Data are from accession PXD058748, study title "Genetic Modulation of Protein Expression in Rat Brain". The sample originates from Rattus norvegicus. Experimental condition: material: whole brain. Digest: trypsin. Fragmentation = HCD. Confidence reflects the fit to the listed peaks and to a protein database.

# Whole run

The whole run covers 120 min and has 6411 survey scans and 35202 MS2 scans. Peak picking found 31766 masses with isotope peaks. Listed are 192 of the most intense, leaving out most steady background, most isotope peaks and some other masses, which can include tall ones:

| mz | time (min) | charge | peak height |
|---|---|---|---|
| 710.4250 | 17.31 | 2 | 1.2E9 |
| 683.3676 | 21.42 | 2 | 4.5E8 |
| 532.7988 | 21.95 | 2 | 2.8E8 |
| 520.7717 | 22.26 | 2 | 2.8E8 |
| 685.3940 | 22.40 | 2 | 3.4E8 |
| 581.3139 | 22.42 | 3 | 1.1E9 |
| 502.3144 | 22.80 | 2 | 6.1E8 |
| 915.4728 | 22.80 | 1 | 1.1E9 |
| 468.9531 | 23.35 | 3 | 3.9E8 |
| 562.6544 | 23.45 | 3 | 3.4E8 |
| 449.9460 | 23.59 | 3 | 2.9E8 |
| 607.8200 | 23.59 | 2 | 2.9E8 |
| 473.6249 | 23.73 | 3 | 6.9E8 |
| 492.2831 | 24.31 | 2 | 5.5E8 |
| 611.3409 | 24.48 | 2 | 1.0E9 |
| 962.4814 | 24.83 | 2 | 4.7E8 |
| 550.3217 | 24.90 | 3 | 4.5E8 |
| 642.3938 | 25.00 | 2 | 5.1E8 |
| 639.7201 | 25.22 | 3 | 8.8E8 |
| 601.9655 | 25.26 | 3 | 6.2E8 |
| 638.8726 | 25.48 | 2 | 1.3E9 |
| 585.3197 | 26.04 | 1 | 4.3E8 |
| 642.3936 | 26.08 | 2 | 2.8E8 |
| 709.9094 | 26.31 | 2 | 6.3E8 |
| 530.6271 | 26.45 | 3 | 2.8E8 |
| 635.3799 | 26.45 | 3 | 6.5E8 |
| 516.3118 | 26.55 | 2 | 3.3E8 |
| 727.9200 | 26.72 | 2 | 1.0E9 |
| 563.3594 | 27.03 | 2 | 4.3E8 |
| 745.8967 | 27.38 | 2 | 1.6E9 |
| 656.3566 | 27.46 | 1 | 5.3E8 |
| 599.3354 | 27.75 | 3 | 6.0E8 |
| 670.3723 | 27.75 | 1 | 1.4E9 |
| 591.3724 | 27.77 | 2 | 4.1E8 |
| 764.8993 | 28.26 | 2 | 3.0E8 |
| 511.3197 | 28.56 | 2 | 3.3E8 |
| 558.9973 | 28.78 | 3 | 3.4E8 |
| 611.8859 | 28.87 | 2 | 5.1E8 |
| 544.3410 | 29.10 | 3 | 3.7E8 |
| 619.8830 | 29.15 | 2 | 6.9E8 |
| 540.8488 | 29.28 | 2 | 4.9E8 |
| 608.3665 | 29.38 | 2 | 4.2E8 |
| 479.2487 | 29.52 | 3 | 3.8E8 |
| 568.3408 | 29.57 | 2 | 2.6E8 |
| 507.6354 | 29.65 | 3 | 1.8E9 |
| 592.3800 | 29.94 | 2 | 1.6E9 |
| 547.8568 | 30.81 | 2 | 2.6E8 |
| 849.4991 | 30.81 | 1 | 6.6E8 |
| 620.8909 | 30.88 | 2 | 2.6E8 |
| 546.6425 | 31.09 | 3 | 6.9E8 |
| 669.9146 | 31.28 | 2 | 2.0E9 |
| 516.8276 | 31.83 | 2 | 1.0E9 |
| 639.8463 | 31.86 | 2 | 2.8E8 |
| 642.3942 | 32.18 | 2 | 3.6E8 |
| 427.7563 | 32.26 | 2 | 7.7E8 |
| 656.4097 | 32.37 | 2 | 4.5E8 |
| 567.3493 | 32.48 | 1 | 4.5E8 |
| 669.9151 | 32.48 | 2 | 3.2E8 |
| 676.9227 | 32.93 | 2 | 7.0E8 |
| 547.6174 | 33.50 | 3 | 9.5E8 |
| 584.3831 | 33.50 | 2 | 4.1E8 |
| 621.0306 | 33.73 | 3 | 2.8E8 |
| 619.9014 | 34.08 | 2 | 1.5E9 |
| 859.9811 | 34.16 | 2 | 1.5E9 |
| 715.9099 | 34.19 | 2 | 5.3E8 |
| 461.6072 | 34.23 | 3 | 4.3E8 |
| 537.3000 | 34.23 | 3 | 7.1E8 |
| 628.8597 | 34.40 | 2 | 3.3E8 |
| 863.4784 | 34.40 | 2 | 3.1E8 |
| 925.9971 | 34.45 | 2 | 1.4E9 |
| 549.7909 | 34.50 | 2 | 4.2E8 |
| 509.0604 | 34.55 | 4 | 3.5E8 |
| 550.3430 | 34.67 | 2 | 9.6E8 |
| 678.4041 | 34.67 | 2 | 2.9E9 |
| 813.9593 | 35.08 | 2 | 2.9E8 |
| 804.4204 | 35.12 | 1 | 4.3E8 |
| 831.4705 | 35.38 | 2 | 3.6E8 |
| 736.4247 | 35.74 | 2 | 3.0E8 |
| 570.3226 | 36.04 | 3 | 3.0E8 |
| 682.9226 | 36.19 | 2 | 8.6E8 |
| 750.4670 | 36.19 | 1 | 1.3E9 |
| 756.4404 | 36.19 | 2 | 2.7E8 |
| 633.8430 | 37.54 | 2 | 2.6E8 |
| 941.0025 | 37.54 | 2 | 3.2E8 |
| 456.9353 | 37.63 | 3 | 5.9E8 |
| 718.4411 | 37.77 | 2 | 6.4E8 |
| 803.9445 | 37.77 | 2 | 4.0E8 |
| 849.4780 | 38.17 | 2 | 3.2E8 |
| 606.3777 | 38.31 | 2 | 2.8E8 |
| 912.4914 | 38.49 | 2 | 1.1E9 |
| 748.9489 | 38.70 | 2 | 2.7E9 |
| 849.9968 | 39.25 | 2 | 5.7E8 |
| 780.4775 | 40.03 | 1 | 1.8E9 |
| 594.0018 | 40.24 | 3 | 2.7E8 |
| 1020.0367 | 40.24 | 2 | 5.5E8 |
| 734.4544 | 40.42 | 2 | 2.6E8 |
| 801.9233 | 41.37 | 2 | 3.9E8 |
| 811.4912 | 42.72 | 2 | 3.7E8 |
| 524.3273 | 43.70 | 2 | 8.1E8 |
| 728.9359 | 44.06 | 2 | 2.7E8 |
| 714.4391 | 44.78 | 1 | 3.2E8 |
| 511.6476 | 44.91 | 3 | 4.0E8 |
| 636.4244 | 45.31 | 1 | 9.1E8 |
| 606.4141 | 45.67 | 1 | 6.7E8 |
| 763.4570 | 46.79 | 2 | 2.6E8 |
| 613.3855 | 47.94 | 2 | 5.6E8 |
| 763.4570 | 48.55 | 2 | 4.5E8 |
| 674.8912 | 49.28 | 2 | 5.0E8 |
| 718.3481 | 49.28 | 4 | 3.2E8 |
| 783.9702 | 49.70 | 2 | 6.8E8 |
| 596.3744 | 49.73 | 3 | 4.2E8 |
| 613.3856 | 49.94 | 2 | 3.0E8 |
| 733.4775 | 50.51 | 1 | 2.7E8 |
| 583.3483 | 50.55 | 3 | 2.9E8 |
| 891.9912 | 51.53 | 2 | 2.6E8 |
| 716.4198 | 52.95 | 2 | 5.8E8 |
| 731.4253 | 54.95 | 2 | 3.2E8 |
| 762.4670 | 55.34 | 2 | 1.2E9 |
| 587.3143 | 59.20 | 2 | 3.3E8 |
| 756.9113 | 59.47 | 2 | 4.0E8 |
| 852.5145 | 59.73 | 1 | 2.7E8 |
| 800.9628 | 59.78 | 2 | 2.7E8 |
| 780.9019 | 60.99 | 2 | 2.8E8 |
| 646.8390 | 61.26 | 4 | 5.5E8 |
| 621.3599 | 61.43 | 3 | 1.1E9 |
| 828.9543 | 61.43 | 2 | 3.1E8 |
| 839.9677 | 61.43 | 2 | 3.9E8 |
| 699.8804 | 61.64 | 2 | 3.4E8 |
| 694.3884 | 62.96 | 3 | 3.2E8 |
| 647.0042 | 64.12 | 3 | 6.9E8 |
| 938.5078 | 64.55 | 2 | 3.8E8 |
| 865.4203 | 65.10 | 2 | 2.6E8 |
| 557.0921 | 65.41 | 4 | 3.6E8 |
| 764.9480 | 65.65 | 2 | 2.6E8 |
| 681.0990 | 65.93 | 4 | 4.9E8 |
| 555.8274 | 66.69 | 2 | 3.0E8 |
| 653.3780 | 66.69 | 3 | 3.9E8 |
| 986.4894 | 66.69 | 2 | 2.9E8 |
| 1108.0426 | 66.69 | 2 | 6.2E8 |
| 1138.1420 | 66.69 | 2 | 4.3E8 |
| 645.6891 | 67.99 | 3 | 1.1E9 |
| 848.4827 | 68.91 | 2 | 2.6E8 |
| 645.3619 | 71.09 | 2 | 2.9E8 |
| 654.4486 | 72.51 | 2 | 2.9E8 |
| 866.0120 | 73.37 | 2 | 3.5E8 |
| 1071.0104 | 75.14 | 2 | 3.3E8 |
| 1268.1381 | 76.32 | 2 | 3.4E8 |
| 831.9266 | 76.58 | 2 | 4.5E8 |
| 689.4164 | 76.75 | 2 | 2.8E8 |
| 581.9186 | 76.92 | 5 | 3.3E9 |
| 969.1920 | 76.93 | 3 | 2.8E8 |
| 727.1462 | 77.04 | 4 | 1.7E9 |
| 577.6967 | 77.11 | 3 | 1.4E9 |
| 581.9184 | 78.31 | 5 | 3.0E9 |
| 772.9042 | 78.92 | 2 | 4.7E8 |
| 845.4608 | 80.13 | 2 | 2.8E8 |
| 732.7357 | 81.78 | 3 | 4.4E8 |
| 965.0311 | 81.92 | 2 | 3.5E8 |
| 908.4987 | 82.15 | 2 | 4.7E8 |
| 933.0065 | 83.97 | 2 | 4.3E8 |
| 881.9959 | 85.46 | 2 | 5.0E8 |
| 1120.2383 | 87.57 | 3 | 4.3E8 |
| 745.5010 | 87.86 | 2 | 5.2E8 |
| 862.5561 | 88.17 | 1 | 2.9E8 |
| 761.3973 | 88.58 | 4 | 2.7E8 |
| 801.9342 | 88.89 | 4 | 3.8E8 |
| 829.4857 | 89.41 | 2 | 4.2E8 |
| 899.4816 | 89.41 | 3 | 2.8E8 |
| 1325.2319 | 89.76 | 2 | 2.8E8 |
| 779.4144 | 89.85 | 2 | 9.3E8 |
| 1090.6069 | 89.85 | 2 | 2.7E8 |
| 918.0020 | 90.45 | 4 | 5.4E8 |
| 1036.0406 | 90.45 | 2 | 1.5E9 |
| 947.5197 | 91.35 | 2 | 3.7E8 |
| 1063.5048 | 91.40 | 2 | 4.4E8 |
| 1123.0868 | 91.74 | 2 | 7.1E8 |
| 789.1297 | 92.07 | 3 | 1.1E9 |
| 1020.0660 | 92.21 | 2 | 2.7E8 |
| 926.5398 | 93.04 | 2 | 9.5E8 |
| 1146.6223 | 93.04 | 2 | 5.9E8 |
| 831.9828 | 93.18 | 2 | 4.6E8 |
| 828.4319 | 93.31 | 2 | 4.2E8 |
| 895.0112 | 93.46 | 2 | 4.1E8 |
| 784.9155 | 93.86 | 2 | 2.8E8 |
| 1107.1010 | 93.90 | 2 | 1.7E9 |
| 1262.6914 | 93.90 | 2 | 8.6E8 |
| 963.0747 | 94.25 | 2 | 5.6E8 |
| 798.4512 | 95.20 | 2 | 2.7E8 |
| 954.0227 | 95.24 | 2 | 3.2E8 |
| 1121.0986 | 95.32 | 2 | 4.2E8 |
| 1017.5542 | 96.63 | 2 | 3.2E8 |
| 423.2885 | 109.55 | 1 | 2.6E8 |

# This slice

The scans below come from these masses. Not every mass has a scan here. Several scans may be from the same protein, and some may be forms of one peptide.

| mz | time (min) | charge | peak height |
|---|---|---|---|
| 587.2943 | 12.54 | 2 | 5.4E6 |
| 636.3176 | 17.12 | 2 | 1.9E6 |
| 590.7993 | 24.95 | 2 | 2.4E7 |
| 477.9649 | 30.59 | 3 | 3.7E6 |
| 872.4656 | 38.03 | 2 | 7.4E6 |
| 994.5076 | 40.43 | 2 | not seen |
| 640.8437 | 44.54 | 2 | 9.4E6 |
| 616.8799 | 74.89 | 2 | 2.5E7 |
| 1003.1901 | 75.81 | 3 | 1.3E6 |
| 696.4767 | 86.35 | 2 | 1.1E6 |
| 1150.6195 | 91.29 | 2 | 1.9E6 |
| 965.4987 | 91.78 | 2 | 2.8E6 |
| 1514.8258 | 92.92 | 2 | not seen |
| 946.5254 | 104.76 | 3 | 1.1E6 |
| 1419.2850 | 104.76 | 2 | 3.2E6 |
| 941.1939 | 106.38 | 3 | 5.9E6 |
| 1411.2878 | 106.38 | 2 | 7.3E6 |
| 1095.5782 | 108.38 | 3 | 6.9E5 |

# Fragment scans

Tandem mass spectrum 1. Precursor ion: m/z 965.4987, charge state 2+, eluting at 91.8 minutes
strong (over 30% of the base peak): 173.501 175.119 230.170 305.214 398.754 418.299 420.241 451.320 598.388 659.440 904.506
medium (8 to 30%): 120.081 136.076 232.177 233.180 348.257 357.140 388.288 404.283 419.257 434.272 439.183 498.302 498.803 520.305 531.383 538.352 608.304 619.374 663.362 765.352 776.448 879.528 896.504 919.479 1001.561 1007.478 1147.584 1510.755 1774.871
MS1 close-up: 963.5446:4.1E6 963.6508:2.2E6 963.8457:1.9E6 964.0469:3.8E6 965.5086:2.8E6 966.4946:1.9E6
Putative peptide: [+304.2071]-DYSLIMQTLQEER (strong, 90%)
Protein: Transmembrane and coiled-coil domain family 1 (Tmcc1, D3ZH14)
Fragment matches: 175.119: y1, 1147.584: y9, 1510.755: y12, 420.241: b1, 896.504: b5, 136.076: imm Y, 305.214: whole tag

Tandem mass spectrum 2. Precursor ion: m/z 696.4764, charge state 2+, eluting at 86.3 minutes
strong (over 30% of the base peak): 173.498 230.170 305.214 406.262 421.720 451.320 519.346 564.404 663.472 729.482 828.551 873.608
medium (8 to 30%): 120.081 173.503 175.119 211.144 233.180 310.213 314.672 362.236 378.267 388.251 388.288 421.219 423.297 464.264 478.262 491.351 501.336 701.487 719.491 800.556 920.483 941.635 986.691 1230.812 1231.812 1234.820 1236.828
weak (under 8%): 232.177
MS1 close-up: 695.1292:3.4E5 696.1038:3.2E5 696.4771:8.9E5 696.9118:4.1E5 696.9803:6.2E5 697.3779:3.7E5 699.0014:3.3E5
Putative peptide: [+304.2071]-TLPLVLK[+304.2071] (very strong, 99%)
Protein: PHD finger protein 21A (Phf21a, F1M6K4)
Fragment matches: 451.320: y1, 564.404: y2, 663.472: y3, 873.608: y5, 986.691: y6, 406.262: b1, 519.346: b2, 729.482: b4, 828.551: b5, 941.635: b6, 501.336: b2-H2O, 378.267: a1, 491.351: a2, 701.487: a4, 800.556: a5, 211.144: int(LP), 310.213: int(PLV), 423.297: int(LPLV), 305.214: whole tag

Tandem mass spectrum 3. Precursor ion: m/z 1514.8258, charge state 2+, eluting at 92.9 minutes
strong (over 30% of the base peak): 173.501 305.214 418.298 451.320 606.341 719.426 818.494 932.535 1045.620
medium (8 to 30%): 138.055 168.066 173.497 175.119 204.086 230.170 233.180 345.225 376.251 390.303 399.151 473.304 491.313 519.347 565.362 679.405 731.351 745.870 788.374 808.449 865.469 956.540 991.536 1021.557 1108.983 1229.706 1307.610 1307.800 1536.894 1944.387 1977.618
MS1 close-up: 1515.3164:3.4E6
Putative peptide: [+304.2071]-SVDLVNLPSVPLPDGEAGVGENNK[+304.2071] (very strong, 99%)
Protein: Interferon-induced GTP-binding protein Mx2 (Mx2, P18589) (or a close relative)
Fragment matches: 451.320: y1, 565.362: y2, 679.405: y3, 808.449: y4, 865.469: y5, 1021.557: y7, 745.870: y12++, 491.313: b2, 606.341: b3, 719.426: b4, 818.494: b5, 932.535: b6, 1045.620: b7, 1229.706: b9, 473.304: b2-H2O, 399.151: int(PDGE), 305.214: whole tag

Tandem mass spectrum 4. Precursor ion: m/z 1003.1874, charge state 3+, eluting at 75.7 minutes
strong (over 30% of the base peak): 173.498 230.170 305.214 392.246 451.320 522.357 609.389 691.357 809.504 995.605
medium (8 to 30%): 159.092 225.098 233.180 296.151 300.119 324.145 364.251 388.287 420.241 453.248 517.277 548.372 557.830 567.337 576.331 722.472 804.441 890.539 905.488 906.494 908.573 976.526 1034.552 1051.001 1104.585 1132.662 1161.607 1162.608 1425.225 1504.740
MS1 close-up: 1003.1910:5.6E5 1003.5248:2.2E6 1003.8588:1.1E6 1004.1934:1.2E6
Putative peptide: [+304.2071]-SPSDITAGAGLDDGQWHSVSLSAK[+304.2071] (very strong, 99%)
Protein: Contactin associated protein family member 4 (Cntnap4, A0ABK0L7V6)
Fragment matches: 451.320: y1, 522.357: y2, 609.389: y3, 722.472: y4, 809.504: y5, 908.573: y6, 995.605: y7, 1132.662: y8, 392.246: b1, 576.331: b3, 691.357: b4, 804.441: b5, 905.488: b6, 976.526: b7, 1104.585: b9, 1161.607: b10, 1504.740: b13, 557.830: y8-H2O++, 364.251: a1, 225.098: int(HS), 296.151: int(WH-CO), 300.119: int(PSD), 324.145: int(WH), 159.092: imm W, 305.214: whole tag, 906.494: b6 M+1, 1162.608: b10 M+1

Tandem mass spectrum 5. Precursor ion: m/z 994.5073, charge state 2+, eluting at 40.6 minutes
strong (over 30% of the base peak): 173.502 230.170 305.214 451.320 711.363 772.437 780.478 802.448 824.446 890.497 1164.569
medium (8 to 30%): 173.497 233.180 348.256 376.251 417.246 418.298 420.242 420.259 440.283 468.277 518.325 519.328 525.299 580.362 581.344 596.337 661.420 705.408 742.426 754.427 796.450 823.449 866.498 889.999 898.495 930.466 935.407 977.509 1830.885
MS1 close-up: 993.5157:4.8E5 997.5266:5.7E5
Putative peptide: [+304.2071]-YGADIPEDENEK[+304.2071] (very strong, 99%)
Protein: Interferon-induced GTP-binding protein Mx2 (Mx2, P18589) (or a close relative)
Fragment matches: 451.320: y1, 580.362: y2, 823.449: y4, 1164.569: y7, 468.277: b1, 525.299: b2, 596.337: b3, 711.363: b4, 824.446: b5, 440.283: a1, 796.450: a5, 305.214: whole tag

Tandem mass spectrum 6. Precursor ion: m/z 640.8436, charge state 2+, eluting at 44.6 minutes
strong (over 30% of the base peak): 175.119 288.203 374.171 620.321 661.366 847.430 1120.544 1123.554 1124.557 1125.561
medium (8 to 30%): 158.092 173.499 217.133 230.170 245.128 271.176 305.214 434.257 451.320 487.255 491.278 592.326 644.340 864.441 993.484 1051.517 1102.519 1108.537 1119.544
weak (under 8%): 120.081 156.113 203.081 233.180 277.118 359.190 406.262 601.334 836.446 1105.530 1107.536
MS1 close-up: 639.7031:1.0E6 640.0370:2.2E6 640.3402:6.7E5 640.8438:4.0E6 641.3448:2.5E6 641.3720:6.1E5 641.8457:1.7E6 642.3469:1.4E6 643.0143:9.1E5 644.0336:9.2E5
Putative peptide: [+304.2071]-EGEPFELR (very strong, 99%)
Protein: Prostaglandin F2 receptor negative regulator (Ptgfrn, Q62786)
Fragment matches: 175.119: y1, 288.203: y2, 661.366: y5, 847.430: y7, 434.257: b1, 491.278: b2, 620.321: b3, 864.441: b5, 993.484: b6, 158.092: y1-NH3, 271.176: y2-NH3, 644.340: y5-NH3, 406.262: a1, 592.326: a3, 836.446: a5, 217.133: int(PF-CO), 245.128: int(PF), 277.118: int(FE), 374.171: int(EPF), 487.255: int(PFEL), 120.081: imm F, 305.214: whole tag

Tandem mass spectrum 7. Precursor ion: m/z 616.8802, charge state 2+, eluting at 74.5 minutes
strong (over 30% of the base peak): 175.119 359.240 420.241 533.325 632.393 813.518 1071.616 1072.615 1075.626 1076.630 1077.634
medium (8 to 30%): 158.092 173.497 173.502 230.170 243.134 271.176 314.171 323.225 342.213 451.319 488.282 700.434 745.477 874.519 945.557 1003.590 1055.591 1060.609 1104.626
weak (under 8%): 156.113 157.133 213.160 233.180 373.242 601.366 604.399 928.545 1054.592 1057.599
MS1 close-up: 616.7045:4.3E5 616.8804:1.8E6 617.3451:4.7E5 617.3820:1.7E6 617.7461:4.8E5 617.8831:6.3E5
Putative peptide: [+304.2071]-DLVIEALR (very strong, 99%)
Protein: Cortactin-binding protein 2 (Cttnbp2, Q2IBD4)
Fragment matches: 175.119: y1, 359.240: y3, 488.282: y4, 601.366: y5, 700.434: y6, 813.518: y7, 420.241: b1, 533.325: b2, 632.393: b3, 745.477: b4, 874.519: b5, 945.557: b6, 158.092: y1-NH3, 271.176: y2-NH3, 342.213: y3-NH3, 604.399: a3, 213.160: int(LV), 243.134: int(IE), 314.171: int(IEA)

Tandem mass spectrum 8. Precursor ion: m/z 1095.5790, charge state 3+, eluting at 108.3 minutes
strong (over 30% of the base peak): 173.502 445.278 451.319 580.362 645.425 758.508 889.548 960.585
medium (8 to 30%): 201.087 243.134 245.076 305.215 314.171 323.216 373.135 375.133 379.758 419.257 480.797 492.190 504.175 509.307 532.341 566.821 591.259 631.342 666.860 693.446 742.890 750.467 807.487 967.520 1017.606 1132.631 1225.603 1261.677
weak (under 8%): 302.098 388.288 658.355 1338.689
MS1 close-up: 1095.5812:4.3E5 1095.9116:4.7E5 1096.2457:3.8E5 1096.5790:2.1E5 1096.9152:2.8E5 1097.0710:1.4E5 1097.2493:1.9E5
Putative peptide: [+304.2071]-NILIMAGDEASTIAEIIEEC[+57.0215]GGLEK[+304.2071] (very strong, 99%)
Protein: Importin subunit alpha (Kpna3, Q56R18)
Fragment matches: 451.319: y1, 580.362: y2, 693.446: y3, 750.467: y4, 807.487: y5, 967.520: y6, 1225.603: y8, 1338.689: y9, 419.257: b1, 532.341: b2, 645.425: b3, 758.508: b4, 889.548: b5, 960.585: b6, 1017.606: b7, 1132.631: b8, 1261.677: b9, 201.087: int(EA), 243.134: int(EI), 245.076: int(DE), 302.098: int(GDE), 314.171: int(IAE), 373.135: int(AGDE), 375.133: int(MAGD), 305.215: whole tag

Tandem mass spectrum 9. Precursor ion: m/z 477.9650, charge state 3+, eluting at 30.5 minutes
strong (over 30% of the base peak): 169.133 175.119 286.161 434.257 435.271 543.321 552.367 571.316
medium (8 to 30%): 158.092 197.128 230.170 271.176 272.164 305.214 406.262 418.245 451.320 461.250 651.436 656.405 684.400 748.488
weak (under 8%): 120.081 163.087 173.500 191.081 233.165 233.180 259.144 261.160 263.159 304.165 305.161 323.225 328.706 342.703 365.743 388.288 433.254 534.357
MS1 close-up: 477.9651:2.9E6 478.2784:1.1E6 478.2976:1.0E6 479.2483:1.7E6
Putative peptide: [+304.2071]-EHLPVTK[+304.2071] (very strong, 99%)
Protein: Contactin associated protein family member 4 (Cntnap4, A0ABK0L7V6)
Fragment matches: 451.320: y1, 552.367: y2, 651.436: y3, 748.488: y4, 434.257: b1, 571.316: b2, 286.161: b2++, 684.400: b3, 342.703: b3++, 534.357: y2-H2O, 365.743: y4-H2O++, 406.262: a1, 543.321: a2, 656.405: a3, 169.133: int(PV-CO), 197.128: int(PV), 305.214: whole tag

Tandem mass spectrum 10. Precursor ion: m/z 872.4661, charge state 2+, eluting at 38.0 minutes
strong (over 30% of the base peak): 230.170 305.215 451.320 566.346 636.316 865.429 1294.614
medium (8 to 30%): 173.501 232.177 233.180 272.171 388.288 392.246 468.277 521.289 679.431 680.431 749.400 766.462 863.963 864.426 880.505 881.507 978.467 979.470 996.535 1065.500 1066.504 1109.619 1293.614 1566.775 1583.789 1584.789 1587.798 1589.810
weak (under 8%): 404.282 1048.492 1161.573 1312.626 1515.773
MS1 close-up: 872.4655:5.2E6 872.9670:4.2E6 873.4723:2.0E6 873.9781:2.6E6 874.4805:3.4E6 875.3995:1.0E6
Putative peptide: [+304.2071]-SEDLDNSIDK[+304.2071] (very strong, 99%)
Protein: Structural maintenance of chromosomes protein 3 (Smc3, P97690)
Fragment matches: 451.320: y1, 566.346: y2, 679.431: y3, 766.462: y4, 880.505: y5, 392.246: b1, 521.289: b2, 636.316: b3, 749.400: b4, 864.426: b5, 978.467: b6, 1065.500: b7, 1293.614: b9, 305.215: whole tag, 1066.504: b7 M+1

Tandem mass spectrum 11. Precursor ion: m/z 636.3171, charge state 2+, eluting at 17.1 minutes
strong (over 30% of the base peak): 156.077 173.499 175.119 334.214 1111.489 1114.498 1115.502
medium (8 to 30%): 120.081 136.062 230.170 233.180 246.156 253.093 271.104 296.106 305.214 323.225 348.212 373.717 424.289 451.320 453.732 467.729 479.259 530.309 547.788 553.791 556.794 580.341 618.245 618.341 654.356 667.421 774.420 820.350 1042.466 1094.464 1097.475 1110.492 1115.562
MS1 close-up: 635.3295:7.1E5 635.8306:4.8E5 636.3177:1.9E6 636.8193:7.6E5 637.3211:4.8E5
Putative peptide: [+304.2071]-FQGHC[+57.0215]YR (moderate, 75%) or other (very weak, 25%)
Protein: Neurocan core protein (Ncan, P55067) (or a close relative), if the peptide is right
Fragment matches: 175.119: y1, 820.350: y6, 580.341: b2, 774.420: b4, 467.729: b5++, 618.245: y4-NH3, 424.289: a1, 120.081: imm F, 305.214: whole tag

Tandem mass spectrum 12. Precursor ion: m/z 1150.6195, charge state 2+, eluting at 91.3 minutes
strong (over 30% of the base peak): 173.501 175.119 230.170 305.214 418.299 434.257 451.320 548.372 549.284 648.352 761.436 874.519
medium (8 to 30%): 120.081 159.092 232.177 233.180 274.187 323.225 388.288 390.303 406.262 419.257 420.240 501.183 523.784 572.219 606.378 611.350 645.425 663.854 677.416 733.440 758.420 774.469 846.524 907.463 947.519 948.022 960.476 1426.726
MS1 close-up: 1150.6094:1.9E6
Putative peptide: [+304.2071]-EDVLLPQQLSDFC[+57.0215]K[+304.2071] (strong, 90%)
Protein: Secretion regulating guanine nucleotide exchange factor (Sergef, A0A8I6AL11)
Fragment matches: 451.320: y1, 611.350: y2, 758.420: y3, 960.476: y5, 1426.726: y9, 434.257: b1, 549.284: b2, 648.352: b3, 761.436: b4, 874.519: b5, 406.262: a1, 733.440: a4, 846.524: a5, 120.081: imm F, 305.214: whole tag

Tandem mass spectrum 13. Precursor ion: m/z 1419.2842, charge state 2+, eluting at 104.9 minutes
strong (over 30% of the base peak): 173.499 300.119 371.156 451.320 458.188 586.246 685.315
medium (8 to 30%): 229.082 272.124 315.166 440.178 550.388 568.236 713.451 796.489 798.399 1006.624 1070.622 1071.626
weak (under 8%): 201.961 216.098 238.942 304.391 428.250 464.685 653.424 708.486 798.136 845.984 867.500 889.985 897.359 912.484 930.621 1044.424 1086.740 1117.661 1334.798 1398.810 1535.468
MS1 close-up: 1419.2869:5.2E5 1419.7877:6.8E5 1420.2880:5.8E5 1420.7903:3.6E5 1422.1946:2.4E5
Putative peptide: [+42.0106]-ADAASQVLLGSGLTILSQPLM[+15.9949]YVK[+304.2071] (very strong, 99%)
Protein: Mitochondrial carrier homolog 2 (Mtch2, A0A0G2K7P7)
Fragment matches: 451.320: y1, 550.388: y2, 713.451: y3, 1070.622: y6, 1398.810: y9, 229.082: b2, 300.119: b3, 371.156: b4, 458.188: b5, 586.246: b6, 685.315: b7, 798.399: b8, 796.489: y4-CH4SO, 1006.624: y6-CH4SO, 1334.798: y9-CH4SO, 1117.661: y18-H2O++, 440.178: b5-H2O, 568.236: b6-H2O, 272.124: a3, 216.098: int(SQ), 315.166: int(SQV), 428.250: int(SQVL), 1071.626: y6 M+1

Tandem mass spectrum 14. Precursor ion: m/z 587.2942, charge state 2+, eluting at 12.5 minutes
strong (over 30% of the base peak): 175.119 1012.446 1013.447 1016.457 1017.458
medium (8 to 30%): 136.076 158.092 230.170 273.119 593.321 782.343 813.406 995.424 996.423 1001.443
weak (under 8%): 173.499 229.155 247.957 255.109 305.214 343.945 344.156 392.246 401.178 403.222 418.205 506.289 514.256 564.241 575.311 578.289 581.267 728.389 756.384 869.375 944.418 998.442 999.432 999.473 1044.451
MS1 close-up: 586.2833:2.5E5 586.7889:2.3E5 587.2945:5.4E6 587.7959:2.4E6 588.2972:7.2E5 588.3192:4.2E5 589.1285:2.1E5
Putative peptide: [+304.2071]-SGGSYGADR (very strong, 99%)
Protein: TATA-box binding protein associated factor 15 (Taf15, B2RYG5)
Fragment matches: 175.119: y1, 418.205: y4, 581.267: y5, 782.343: y8, 392.246: b1, 506.289: b3, 593.321: b4, 756.384: b5, 813.406: b6, 999.473: b8, 158.092: y1-NH3, 273.119: y2-NH3, 344.156: y3-NH3, 401.178: y4-NH3, 564.241: y5-NH3, 575.311: b4-H2O, 728.389: a5, 578.289: precursor-H2O++, 136.076: imm Y, 305.214: whole tag

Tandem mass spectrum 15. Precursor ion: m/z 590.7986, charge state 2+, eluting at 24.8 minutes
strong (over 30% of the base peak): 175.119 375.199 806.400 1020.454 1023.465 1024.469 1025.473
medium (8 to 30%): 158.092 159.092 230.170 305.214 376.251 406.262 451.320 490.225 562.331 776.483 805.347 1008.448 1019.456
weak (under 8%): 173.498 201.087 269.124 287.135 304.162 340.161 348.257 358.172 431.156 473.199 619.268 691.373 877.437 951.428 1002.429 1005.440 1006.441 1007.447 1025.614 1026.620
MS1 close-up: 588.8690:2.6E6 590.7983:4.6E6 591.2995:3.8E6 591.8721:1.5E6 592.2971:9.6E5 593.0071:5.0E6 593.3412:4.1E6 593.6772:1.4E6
Putative peptide: [+304.2071]-AWEDAER (very strong, 99%)
Protein: Neurocan core protein (Ncan, P55067)
Fragment matches: 175.119: y1, 304.162: y2, 375.199: y3, 490.225: y4, 619.268: y5, 805.347: y6, 376.251: b1, 562.331: b2, 691.373: b3, 806.400: b4, 877.437: b5, 158.092: y1-NH3, 287.135: y2-NH3, 358.172: y3-NH3, 473.199: y4-NH3, 348.257: a1, 201.087: int(AE), 431.156: int(WED), 159.092: imm W, 305.214: whole tag

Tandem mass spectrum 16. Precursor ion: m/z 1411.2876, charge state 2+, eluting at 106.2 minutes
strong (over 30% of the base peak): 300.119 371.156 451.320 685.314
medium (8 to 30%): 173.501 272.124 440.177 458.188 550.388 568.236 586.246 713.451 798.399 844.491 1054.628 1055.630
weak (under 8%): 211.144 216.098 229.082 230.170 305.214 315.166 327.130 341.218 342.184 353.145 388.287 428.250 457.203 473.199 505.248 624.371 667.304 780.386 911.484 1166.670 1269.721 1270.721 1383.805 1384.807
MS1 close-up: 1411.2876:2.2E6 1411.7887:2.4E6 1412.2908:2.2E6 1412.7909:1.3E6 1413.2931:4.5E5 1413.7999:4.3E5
Relative to scan 13, the neutral mass is about 15.99 Da lighter. The peaks in common include scan 13's b4, b5, b6, b7, b8, y1, y2 and y3. Moved by the same mass: scan 13's y6 to 1054.628.
Putative peptide: [+42.0106]-ADAASQVLLGSGLTILSQPLMYVK[+304.2071] (very strong, 99%)
Protein: Mitochondrial carrier homolog 2 (Mtch2, A0A0G2K7P7)
Fragment matches: 451.320: y1, 550.388: y2, 713.451: y3, 844.491: y4, 1054.628: y6, 1269.721: y8, 229.082: b2, 300.119: b3, 371.156: b4, 458.188: b5, 586.246: b6, 685.314: b7, 798.399: b8, 911.484: b9, 353.145: b4-H2O, 440.177: b5-H2O, 568.236: b6-H2O, 667.304: b7-H2O, 780.386: b8-H2O, 272.124: a3, 211.144: int(PL), 216.098: int(SQ), 315.166: int(SQV), 341.218: int(QVL), 342.184: int(PLM), 428.250: int(SQVL), 505.248: int(PLMY), 305.214: whole tag, 1055.630: y6 M+1, 1270.721: y8 M+1

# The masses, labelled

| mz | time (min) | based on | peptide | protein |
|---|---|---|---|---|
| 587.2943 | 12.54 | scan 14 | [+304.2071]-SGGSYGADR | Taf15 |
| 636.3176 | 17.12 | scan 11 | [+304.2071]-FQGHC[+57.0215]YR (uncertain) | Ncan (or a close relative), if the peptide is right |
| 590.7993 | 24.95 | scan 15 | [+304.2071]-AWEDAER | Ncan |
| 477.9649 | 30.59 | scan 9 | [+304.2071]-EHLPVTK[+304.2071] | Cntnap4 |
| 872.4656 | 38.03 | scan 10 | [+304.2071]-SEDLDNSIDK[+304.2071] | Smc3 |
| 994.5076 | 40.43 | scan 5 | [+304.2071]-YGADIPEDENEK[+304.2071] | Mx2 (or a close relative) |
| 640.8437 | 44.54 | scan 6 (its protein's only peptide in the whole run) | [+304.2071]-EGEPFELR | Ptgfrn (rests on one peptide) |
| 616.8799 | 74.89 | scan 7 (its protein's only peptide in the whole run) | [+304.2071]-DLVIEALR | Cttnbp2 (rests on one peptide) |
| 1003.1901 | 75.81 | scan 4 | [+304.2071]-SPSDITAGAGLDDGQWHSVSLSAK[+304.2071] | Cntnap4 |
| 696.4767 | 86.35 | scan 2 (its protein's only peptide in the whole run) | [+304.2071]-TLPLVLK[+304.2071] | Phf21a (rests on one peptide) |
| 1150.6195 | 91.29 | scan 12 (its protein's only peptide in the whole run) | [+304.2071]-EDVLLPQQLSDFC[+57.0215]K[+304.2071] | Sergef (rests on one peptide) |
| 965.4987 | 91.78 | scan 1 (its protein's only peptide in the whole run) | [+304.2071]-DYSLIMQTLQEER | Tmcc1 (rests on one peptide) |
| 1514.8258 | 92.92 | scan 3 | [+304.2071]-SVDLVNLPSVPLPDGEAGVGENNK[+304.2071] | Mx2 (or a close relative) |
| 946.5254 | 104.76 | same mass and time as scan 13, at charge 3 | [+42.0106]-ADAASQVLLGSGLTILSQPLM[+15.9949]YVK[+304.2071] | Mtch2 |
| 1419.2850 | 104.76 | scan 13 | [+42.0106]-ADAASQVLLGSGLTILSQPLM[+15.9949]YVK[+304.2071] | Mtch2 |
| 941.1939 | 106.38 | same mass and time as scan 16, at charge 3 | [+42.0106]-ADAASQVLLGSGLTILSQPLMYVK[+304.2071] | Mtch2 |
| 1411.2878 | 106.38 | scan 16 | [+42.0106]-ADAASQVLLGSGLTILSQPLMYVK[+304.2071] | Mtch2 |
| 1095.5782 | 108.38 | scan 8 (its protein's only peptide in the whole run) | [+304.2071]-NILIMAGDEASTIAEIIEEC[+57.0215]GGLEK[+304.2071] | Kpna3 (rests on one peptide) |

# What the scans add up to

- Scans 3 and 5: 2 peptides of Interferon-induced GTP-binding protein Mx2 (Mx2, P18589). These scans cover residues 10-33 and 358-369 of its 659 residues. Each could also come from a close relative.
- Scans 4 and 9: 2 peptides of Contactin associated protein family member 4 (Cntnap4, A0ABK0L7V6). These scans cover residues 474-497 and 793-799 of its 1395 residues.